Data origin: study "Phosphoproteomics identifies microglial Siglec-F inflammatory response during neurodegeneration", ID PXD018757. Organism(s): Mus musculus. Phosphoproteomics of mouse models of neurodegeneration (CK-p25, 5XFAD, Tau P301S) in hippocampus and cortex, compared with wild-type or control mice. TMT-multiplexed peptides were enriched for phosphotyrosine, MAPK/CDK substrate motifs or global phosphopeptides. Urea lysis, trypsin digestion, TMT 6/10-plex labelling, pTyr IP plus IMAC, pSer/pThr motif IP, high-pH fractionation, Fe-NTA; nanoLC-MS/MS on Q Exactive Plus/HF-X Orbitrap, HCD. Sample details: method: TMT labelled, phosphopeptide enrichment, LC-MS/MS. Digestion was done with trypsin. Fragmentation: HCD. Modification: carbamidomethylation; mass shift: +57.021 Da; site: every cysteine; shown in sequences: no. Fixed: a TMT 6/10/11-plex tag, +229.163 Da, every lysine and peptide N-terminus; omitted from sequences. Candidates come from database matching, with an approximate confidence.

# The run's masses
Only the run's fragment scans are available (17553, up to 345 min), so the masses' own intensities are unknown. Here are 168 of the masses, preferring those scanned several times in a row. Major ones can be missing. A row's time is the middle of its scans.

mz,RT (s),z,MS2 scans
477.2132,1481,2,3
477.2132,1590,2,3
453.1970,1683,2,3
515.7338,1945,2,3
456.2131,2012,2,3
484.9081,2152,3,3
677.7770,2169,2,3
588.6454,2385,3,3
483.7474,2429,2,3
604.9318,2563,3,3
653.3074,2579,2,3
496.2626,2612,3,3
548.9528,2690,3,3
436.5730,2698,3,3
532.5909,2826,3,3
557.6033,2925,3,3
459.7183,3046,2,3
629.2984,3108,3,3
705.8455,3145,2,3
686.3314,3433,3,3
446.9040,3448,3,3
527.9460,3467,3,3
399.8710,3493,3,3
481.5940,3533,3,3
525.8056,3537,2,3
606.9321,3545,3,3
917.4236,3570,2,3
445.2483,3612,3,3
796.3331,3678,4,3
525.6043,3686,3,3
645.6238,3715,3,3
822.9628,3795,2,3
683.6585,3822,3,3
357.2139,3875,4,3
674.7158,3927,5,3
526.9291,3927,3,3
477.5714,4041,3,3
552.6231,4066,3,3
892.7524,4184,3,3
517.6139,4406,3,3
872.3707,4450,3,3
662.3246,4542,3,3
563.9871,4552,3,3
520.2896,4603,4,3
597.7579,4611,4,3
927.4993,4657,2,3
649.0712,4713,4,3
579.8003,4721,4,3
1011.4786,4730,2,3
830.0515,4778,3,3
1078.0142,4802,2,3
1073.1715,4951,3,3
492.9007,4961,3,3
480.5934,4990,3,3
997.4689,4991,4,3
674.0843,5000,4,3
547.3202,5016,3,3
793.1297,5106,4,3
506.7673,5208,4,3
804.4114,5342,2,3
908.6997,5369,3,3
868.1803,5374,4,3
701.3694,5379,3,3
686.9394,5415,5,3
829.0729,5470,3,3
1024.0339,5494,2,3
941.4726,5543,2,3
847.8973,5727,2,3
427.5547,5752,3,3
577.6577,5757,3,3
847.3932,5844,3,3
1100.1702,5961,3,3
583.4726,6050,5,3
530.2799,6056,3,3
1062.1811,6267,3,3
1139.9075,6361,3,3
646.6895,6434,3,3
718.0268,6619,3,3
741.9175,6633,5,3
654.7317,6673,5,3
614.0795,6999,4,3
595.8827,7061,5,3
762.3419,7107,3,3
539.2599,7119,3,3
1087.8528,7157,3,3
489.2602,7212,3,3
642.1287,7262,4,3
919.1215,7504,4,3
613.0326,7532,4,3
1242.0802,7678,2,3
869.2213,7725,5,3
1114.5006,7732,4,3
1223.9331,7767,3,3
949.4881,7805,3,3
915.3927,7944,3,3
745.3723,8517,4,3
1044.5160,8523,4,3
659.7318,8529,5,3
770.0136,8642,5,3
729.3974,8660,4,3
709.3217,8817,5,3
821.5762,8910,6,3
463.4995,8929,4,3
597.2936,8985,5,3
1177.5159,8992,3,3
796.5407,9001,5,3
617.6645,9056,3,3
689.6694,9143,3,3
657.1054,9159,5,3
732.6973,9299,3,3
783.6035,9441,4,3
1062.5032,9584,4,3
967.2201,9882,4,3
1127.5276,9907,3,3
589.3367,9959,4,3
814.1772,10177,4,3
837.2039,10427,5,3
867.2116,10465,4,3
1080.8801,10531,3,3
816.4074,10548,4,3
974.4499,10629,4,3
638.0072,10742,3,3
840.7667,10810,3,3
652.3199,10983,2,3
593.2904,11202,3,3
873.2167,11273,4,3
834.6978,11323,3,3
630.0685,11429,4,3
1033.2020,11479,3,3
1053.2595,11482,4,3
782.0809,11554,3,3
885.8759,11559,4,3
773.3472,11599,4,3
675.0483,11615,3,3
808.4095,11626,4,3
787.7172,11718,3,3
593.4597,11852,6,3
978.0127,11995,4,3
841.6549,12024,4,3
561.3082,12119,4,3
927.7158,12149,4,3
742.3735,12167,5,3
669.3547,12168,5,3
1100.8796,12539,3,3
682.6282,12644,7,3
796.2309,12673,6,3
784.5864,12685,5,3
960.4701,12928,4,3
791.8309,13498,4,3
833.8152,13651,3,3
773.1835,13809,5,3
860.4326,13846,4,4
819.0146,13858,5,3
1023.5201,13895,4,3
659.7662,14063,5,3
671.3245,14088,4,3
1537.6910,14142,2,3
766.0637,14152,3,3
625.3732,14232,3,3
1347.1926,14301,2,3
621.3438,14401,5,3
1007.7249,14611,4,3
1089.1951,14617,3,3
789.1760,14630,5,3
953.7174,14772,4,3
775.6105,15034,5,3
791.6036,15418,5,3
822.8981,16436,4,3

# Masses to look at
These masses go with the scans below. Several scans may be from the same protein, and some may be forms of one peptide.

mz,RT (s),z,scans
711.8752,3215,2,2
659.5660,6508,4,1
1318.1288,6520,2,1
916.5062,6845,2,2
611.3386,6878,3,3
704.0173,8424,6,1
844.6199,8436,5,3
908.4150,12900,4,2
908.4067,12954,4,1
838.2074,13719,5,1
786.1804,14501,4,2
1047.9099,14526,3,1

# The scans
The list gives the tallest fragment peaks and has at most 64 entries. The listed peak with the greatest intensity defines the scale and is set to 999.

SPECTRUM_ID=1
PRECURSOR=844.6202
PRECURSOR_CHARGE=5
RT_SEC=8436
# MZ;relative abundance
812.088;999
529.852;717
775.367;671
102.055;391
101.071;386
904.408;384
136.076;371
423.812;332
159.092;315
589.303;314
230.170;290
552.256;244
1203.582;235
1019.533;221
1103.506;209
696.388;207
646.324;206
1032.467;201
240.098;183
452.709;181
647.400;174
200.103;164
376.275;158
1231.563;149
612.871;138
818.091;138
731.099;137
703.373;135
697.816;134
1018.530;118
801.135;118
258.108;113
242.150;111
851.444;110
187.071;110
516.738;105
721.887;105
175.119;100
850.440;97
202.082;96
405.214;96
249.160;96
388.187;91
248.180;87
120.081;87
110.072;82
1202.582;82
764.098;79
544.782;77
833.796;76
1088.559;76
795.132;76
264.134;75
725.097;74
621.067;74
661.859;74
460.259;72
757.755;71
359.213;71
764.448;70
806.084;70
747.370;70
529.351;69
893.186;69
Rank 1: ETEGEEQAQYLQVTS(ph)CPKIPS(ph)S(ph)PDLKK (low, 55%); else ETEGEEQAQYLQVT(ph)SCPKIPS(ph)S(ph)PDLKK (very low, 35%)
Labelled peaks for the first candidate: y5++ = 529.852; b5 = 775.367; E immonium = 102.055; Q immonium = 101.071; b6 = 904.408; Y immonium = 136.076; y3++ = 423.812; b3 = 589.303; tag ion = 230.170; b8 = 1103.506; y8-H3PO4++ = 696.388; b4 = 646.324; b7 = 1032.467; y1 = 376.275; b9 = 1231.563; internal-QYL = 405.214; b2 = 460.259; b1 = 359.213; a5 = 747.370

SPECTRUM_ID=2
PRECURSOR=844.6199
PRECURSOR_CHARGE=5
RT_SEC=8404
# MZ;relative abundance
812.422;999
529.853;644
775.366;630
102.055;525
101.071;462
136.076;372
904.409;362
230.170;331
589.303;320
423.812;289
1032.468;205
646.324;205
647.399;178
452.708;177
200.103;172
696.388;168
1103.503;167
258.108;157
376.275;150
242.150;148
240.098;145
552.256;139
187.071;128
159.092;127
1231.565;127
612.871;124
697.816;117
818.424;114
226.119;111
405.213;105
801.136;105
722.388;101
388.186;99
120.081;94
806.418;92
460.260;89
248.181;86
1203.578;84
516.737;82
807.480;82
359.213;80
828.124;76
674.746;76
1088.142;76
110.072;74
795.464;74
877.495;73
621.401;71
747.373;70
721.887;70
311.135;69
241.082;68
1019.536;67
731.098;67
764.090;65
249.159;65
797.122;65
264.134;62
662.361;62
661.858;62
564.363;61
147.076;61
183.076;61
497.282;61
Rank 1: ETEGEEQAQYLQVTS(ph)CPKIPS(ph)S(ph)PDLKK (low, 60%); else ETEGEEQAQYLQVT(ph)SCPKIPS(ph)S(ph)PDLKK (very low, 35%)
Labelled peaks for the first candidate: y5++ = 529.853; b5 = 775.366; E immonium = 102.055; Q immonium = 101.071; Y immonium = 136.076; b6 = 904.409; tag ion = 230.170; b3 = 589.303; y3++ = 423.812; b7 = 1032.468; b4 = 646.324; y8-H3PO4++ = 696.388; b8 = 1103.503; y1 = 376.275; b9 = 1231.565; internal-QYL = 405.213; b2 = 460.260; b1 = 359.213; a5 = 747.373; y6-H3PO4++ = 564.363

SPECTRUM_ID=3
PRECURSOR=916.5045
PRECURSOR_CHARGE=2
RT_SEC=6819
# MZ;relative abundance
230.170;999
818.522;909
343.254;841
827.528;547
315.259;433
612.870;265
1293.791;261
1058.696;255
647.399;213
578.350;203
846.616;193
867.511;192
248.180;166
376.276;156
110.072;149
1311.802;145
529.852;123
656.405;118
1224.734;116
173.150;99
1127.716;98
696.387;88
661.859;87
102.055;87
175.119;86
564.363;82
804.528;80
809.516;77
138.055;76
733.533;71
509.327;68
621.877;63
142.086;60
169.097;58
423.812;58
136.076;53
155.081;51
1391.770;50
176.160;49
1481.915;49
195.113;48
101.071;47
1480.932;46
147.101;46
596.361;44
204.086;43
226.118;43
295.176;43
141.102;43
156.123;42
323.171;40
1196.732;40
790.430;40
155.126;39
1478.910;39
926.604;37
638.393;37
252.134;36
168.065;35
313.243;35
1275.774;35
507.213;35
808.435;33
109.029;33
Rank 1: IPS(ph)S(ph)PDLKK (high, 99%)
Labelled peaks: tag ion = 230.170; b1 = 343.254; a1 = 315.259; y5 = 1058.696; y3 = 846.616; parent-H3PO4++ = 867.511; y1 = 376.276; y5++ = 529.852; y6-H3PO4 = 1127.716; y8-H3PO4++ = 696.387; y6-H3PO4++ = 564.363; y2 = 733.533; b3-H3PO4 = 509.327; y8-H3PO4 = 1391.770

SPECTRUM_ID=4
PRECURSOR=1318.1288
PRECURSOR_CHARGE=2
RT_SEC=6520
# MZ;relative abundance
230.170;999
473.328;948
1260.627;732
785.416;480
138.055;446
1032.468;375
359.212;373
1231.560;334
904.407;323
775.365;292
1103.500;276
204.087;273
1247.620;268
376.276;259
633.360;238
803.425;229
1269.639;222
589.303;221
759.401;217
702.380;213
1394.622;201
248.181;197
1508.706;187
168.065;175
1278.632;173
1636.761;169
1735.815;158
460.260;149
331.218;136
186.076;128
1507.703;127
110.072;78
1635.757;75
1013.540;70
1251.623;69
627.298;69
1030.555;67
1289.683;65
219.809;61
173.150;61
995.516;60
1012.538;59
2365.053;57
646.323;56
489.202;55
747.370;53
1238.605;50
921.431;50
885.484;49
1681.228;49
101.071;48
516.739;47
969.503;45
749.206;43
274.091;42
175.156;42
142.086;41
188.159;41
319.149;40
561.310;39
Rank 1: ETEGEEQAQYLQVTS(ph)CPK (fairly high, 95%)
Labelled peaks: tag ion = 230.170; y2 = 473.328; b7 = 1032.468; b1 = 359.212; b9 = 1231.560; b6 = 904.407; b5 = 775.365; b8 = 1103.500; y1 = 376.276; y3 = 633.360; y5-H3PO4 = 803.425; b3 = 589.303; y4-H3PO4 = 702.380; b10 = 1394.622; b11 isotope = 1508.706; b2 = 460.260; a1 = 331.218; b11 = 1507.703; b12 = 1635.757; y7-H3PO4 = 1030.555; b4 = 646.323; a5 = 747.370; Q immonium = 101.071; a3 = 561.310

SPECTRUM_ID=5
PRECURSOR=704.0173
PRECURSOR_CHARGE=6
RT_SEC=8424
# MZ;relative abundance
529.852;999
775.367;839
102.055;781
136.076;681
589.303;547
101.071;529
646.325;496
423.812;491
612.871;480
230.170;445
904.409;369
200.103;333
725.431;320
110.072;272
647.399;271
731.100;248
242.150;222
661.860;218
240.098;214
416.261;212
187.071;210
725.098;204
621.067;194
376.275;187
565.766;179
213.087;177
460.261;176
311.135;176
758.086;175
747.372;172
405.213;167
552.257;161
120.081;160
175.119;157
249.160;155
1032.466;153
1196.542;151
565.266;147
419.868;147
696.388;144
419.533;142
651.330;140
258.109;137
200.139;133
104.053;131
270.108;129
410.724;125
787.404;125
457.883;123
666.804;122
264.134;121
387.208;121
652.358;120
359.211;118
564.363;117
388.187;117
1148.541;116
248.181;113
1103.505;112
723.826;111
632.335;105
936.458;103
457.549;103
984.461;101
Rank 1: ETEGEEQAQYLQVTS(ph)CPKIPS(ph)S(ph)PDLKK (low, 45%); else ETEGEEQAQYLQVT(ph)SCPKIPS(ph)S(ph)PDLKK (very low, 25%); else ETEGEEQAQY(ph)LQVTSCPKIPS(ph)S(ph)PDLKK (very low, 20%)
Labelled peaks for the first candidate: y5++ = 529.852; b5 = 775.367; E immonium = 102.055; Y immonium = 136.076; b3 = 589.303; Q immonium = 101.071; b4 = 646.325; y3++ = 423.812; tag ion = 230.170; b6 = 904.409; y1 = 376.275; b2 = 460.261; a5 = 747.372; internal-QYL = 405.213; b7 = 1032.466; y8-H3PO4++ = 696.388; b1 = 359.211; y6-H3PO4++ = 564.363; b8 = 1103.505

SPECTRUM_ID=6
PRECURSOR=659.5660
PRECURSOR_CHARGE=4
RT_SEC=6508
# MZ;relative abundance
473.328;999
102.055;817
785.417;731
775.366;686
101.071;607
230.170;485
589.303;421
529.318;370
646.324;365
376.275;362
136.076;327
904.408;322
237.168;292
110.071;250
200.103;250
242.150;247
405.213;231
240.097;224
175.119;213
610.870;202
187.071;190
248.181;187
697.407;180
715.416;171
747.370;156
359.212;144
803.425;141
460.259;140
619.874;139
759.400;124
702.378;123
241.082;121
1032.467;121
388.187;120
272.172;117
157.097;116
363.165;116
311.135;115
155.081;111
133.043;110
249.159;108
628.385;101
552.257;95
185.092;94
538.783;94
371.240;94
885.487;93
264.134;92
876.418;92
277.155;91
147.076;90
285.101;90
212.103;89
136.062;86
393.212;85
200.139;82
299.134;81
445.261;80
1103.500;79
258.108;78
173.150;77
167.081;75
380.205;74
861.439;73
The same neutral mass as scan 4, in a different charge state and at about the same time. The peaks in common include that scan's b3, b4, b5, b6, b7, b8, y1 and y2.
Rank 1: ETEGEEQAQYLQVTS(ph)CPK (fairly high, 90%); else ETEGEEQAQYLQVT(ph)SCPK (very low, 10%)
Labelled peaks for the first candidate: y2 = 473.328; E immonium = 102.055; b5 = 775.366; Q immonium = 101.071; tag ion = 230.170; b3 = 589.303; b4 = 646.324; y1 = 376.275; Y immonium = 136.076; b6 = 904.408; y2++ = 237.168; internal-QYL = 405.213; a5 = 747.370; b1 = 359.212; y5-H3PO4 = 803.425; b2 = 460.259; y4-H3PO4 = 702.378; b7 = 1032.467; internal-AQY = 363.165; C(cam) immonium = 133.043; a6 = 876.418; b8 = 1103.500

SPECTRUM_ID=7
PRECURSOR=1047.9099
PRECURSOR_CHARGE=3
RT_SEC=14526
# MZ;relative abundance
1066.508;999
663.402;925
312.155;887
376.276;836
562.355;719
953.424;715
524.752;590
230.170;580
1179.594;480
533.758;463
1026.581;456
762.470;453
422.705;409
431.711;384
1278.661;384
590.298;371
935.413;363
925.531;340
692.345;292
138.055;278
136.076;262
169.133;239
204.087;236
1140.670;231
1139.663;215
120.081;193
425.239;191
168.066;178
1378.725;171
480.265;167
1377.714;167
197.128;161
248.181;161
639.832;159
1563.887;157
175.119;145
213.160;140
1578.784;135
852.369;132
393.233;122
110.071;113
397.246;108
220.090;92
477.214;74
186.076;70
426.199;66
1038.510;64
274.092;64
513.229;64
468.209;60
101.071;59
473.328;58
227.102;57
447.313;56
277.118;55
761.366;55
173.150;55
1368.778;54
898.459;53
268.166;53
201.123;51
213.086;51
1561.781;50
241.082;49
Rank 1: YSPDCTIIVVSNPVDILTYVTWK (high, 99%)
Labelled peaks: b7 = 1066.508; y3 = 663.402; internal-PVD = 312.155; y1 = 376.276; y2 = 562.355; b6 = 953.424; tag ion = 230.170; b8 = 1179.594; y6 = 1026.581; y4 = 762.470; b9 = 1278.661; b6-H2O = 935.413; y5 = 925.531; b4 = 692.345; Y immonium = 136.076; internal-PV-CO = 169.133; y7 isotope = 1140.670; y7 = 1139.663; internal-PVDI = 425.239; b2 = 480.265; internal-PV = 197.128; y11 = 1563.887; internal-IV = 213.160; b5 = 852.369; b1 = 393.233; internal-NPVD = 426.199; a7 = 1038.510; internal-VT = 201.123; internal-PD = 213.086; b12-NH3 = 1561.781

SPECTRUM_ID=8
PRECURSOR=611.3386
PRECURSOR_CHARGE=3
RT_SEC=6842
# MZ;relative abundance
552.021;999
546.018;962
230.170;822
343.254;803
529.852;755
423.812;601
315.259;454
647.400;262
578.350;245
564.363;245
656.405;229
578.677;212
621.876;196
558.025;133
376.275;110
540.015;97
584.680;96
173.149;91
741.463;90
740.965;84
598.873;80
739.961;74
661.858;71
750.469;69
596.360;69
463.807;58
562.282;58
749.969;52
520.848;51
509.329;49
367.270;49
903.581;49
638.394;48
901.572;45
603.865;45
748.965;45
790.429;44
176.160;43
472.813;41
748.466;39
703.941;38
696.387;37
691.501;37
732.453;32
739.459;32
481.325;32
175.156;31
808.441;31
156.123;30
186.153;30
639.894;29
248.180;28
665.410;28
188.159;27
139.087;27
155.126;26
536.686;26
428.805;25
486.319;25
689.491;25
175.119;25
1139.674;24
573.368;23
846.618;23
Same neutral mass as scan 3, in a different charge state and at about the same time. Recurring here: scan 3's b1, y1, y3 and y5++.
Rank 1: IPS(ph)S(ph)PDLKK (high, 99%)
Labelled peaks: tag ion = 230.170; b1 = 343.254; y5++ = 529.852; y3++ = 423.812; a1 = 315.259; y6-H3PO4++ = 564.363; parent-H3PO4+++ = 578.677; y1 = 376.275; y5-H2O++ = 520.848; b3-H3PO4 = 509.329; y2++ = 367.270; y4-NH3++ = 472.813; y8-H3PO4++ = 696.387; y4++ = 481.325; y3 = 846.618

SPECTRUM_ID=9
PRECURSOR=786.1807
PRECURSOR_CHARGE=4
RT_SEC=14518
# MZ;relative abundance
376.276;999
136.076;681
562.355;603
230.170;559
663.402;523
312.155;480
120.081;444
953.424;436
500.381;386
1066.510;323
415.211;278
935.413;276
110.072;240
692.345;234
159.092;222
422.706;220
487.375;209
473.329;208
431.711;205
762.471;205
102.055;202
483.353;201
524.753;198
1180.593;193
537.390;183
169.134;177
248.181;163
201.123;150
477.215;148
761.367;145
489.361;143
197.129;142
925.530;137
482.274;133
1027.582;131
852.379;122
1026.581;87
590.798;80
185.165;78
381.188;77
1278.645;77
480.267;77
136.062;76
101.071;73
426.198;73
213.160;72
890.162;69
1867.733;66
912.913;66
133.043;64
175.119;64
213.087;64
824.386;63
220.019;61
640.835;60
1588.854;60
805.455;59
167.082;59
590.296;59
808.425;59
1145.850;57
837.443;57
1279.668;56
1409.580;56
The same neutral mass as scan 7, in a different charge state and at about the same time. Shared peaks include scan 7's b6, b7, y1, y2, y3, y4, y5 and y6.
Rank 1: YSPDCTIIVVSNPVDILTYVTWK (high, 99%)
Labelled peaks: y1 = 376.276; Y immonium = 136.076; y2 = 562.355; tag ion = 230.170; y3 = 663.402; internal-PVD = 312.155; b6 = 953.424; b7 = 1066.510; b6-H2O = 935.413; b4 = 692.345; W immonium = 159.092; y4 = 762.471; internal-PV-CO = 169.134; internal-VT = 201.123; internal-PV = 197.129; y5 = 925.530; b5 = 852.379; y6 = 1026.581; internal-IV-CO = 185.165; b2 = 480.267; internal-NPVD = 426.198; internal-IV = 213.160; C(cam) immonium = 133.043; internal-PD = 213.087; a5 = 824.386

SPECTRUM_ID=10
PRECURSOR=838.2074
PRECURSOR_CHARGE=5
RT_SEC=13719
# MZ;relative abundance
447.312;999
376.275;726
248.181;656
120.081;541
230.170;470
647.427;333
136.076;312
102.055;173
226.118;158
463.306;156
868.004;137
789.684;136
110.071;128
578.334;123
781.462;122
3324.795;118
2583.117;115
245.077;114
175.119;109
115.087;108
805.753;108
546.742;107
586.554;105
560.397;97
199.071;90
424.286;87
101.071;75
Rank 1: not identified

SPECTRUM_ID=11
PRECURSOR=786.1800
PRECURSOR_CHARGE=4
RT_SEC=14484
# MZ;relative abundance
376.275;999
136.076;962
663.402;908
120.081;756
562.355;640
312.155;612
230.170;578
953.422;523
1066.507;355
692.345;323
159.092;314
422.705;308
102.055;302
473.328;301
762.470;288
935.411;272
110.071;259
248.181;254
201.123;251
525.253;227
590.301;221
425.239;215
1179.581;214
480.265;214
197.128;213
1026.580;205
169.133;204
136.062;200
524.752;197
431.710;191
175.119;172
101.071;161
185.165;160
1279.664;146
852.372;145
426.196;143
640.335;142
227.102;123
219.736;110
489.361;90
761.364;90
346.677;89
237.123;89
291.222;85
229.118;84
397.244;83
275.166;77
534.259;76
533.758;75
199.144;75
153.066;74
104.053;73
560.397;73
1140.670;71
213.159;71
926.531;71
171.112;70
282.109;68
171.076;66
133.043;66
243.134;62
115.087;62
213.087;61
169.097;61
Same precursor as scan 9. Recurring here: scan 9's b5, b6, b7, y1, y2, y3, y4 and y6.
Rank 1: YSPDCTIIVVSNPVDILTYVTWK (high, 99%)
Labelled peaks: y1 = 376.275; Y immonium = 136.076; y3 = 663.402; y2 = 562.355; internal-PVD = 312.155; tag ion = 230.170; b6 = 953.422; b7 = 1066.507; b4 = 692.345; W immonium = 159.092; y4 = 762.470; b6-H2O = 935.411; internal-VT = 201.123; internal-PVDI = 425.239; b8 = 1179.581; b2 = 480.265; internal-PV = 197.128; y6 = 1026.580; internal-PV-CO = 169.133; internal-IV-CO = 185.165; b5 = 852.372; internal-NPVD = 426.196; internal-DI = 229.118; internal-VV = 199.144; internal-IV = 213.159; C(cam) immonium = 133.043; internal-PD = 213.087

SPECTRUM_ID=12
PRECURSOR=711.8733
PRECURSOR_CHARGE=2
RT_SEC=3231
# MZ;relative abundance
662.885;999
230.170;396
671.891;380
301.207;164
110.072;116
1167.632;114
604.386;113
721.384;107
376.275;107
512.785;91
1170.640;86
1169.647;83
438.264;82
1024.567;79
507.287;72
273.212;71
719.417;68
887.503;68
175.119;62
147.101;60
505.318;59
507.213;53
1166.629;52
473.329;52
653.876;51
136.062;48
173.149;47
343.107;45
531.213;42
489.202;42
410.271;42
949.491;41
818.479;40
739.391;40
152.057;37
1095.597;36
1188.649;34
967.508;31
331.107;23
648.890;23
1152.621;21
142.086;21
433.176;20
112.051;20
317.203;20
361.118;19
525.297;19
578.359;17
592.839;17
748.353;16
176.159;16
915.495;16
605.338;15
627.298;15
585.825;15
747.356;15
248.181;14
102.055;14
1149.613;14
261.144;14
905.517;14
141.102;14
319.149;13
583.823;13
Rank 1: AHS(ph)VDVEK (high, 99%)
Labelled peaks: parent-H3PO4++ = 662.885; tag ion = 230.170; b1 = 301.207; H immonium = 110.072; y3 = 604.386; b5-H3PO4 = 721.384; y1 = 376.275; y7-H3PO4++ = 512.785; b2 = 438.264; y7-H3PO4 = 1024.567; b3-H3PO4 = 507.287; a1 = 273.212; y4 = 719.417; y6-H3PO4 = 887.503; y2 = 505.318; a2 = 410.271; b7-H3PO4 = 949.491; y5 = 818.479; E immonium = 102.055

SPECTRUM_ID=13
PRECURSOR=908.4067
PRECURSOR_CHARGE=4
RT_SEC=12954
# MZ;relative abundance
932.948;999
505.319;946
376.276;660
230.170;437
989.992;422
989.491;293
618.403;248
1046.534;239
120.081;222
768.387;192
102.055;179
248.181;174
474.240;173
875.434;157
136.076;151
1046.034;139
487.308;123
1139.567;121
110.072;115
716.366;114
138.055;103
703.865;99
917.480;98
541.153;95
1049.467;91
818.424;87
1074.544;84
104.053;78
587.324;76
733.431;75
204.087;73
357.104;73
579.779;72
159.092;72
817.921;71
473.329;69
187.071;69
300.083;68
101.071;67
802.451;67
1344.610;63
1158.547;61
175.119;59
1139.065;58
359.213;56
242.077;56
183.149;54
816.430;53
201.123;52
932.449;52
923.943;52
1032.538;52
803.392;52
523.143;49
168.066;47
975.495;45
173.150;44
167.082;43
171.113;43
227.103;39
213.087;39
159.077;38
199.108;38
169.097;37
Rank 1: EDLESMDKEVDDILGEGS(ph)DDS(ph)DIEK (high, 99%)
Labelled peaks: b12++ = 932.948; y2 = 505.319; y1 = 376.276; tag ion = 230.170; b13++ isotope = 989.992; b13++ = 989.491; y3 = 618.403; b14++ isotope = 1046.534; b9++ = 768.387; E immonium = 102.055; b2 = 474.240; b11++ = 875.434; b14++ = 1046.034; y2-H2O = 487.308; b16++ isotope = 1139.567; b4 = 716.366; b8++ = 703.865; y6-H3PO4 = 917.480; b7 = 1049.467; b10++ isotope = 818.424; b15++ = 1074.544; M immonium = 104.053; b3 = 587.324; y4 = 733.431; b10++ = 817.921; internal-GE = 187.071; y5-H3PO4 = 802.451; b16++ = 1139.065; b1 = 359.213; b12-H2O++ = 923.943; b5 = 803.392; internal-LG = 171.113; internal-GE-CO = 159.077

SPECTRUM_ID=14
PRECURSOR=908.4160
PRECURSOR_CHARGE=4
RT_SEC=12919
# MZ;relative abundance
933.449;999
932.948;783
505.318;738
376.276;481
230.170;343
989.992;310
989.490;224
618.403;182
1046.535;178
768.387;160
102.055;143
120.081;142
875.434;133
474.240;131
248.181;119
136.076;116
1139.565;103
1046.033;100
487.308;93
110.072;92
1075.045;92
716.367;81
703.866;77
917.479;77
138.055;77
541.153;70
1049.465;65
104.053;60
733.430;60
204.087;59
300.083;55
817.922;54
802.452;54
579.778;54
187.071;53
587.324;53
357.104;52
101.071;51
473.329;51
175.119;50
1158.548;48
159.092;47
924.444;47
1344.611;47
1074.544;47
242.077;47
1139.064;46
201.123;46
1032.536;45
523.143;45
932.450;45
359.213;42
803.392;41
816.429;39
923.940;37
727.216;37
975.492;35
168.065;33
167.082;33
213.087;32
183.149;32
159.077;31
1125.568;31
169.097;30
Same precursor as scan 13. Shared peaks include scan 13's b13++, b14++, b15++, b16++, y1, y2, y3 and y4.
Rank 1: EDLESMDKEVDDILGEGS(ph)DDS(ph)DIEK (high, 99%)
Labelled peaks: b12++ isotope = 933.449; b12++ = 932.948; y2 = 505.318; y1 = 376.276; tag ion = 230.170; b13++ isotope = 989.992; b13++ = 989.490; y3 = 618.403; b14++ isotope = 1046.535; b9++ = 768.387; E immonium = 102.055; b11++ = 875.434; b2 = 474.240; b16++ isotope = 1139.565; b14++ = 1046.033; y2-H2O = 487.308; b15++ isotope = 1075.045; b4 = 716.367; b8++ = 703.866; y6-H3PO4 = 917.479; b7 = 1049.465; M immonium = 104.053; y4 = 733.430; b10++ = 817.922; y5-H3PO4 = 802.452; internal-GE = 187.071; b3 = 587.324; b12-H2O++ isotope = 924.444; b15++ = 1074.544; b16++ = 1139.064; b1 = 359.213; b5 = 803.392; b12-H2O++ = 923.940; internal-GE-CO = 159.077

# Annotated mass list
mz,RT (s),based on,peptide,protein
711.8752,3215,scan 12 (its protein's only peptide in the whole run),AHS(ph)VDVEK,Ccsap (rests on one peptide)
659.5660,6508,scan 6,ETEGEEQAQYLQVTS(ph)CPK (site uncertain),Kcna2
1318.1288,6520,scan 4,ETEGEEQAQYLQVTS(ph)CPK,Kcna2
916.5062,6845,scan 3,IPS(ph)S(ph)PDLKK,Kcna2
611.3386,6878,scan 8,IPS(ph)S(ph)PDLKK,Kcna2
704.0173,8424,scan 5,ETEGEEQAQYLQVTS(ph)CPKIPS(ph)S(ph)PDLKK (site uncertain),Kcna2
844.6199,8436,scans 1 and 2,ETEGEEQAQYLQVTS(ph)CPKIPS(ph)S(ph)PDLKK (site uncertain),Kcna2
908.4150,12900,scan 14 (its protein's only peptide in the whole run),EDLESMDKEVDDILGEGS(ph)DDS(ph)DIEK,Ctdp1 (rests on one peptide)
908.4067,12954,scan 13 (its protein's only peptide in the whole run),EDLESMDKEVDDILGEGS(ph)DDS(ph)DIEK,Ctdp1 (rests on one peptide)
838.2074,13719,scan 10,unassigned,-
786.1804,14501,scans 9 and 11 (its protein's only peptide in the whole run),YSPDCTIIVVSNPVDILTYVTWK,Ldhb (rests on one peptide)
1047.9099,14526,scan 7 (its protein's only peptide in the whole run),YSPDCTIIVVSNPVDILTYVTWK,Ldhb (rests on one peptide)

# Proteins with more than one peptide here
- Scans 1, 2, 3, 4, 5, 6 and 8: 3 peptides of Potassium voltage-gated channel subfamily A member 2 (Kcna2, P63141). These scans cover residues 420-446 of its 499 residues.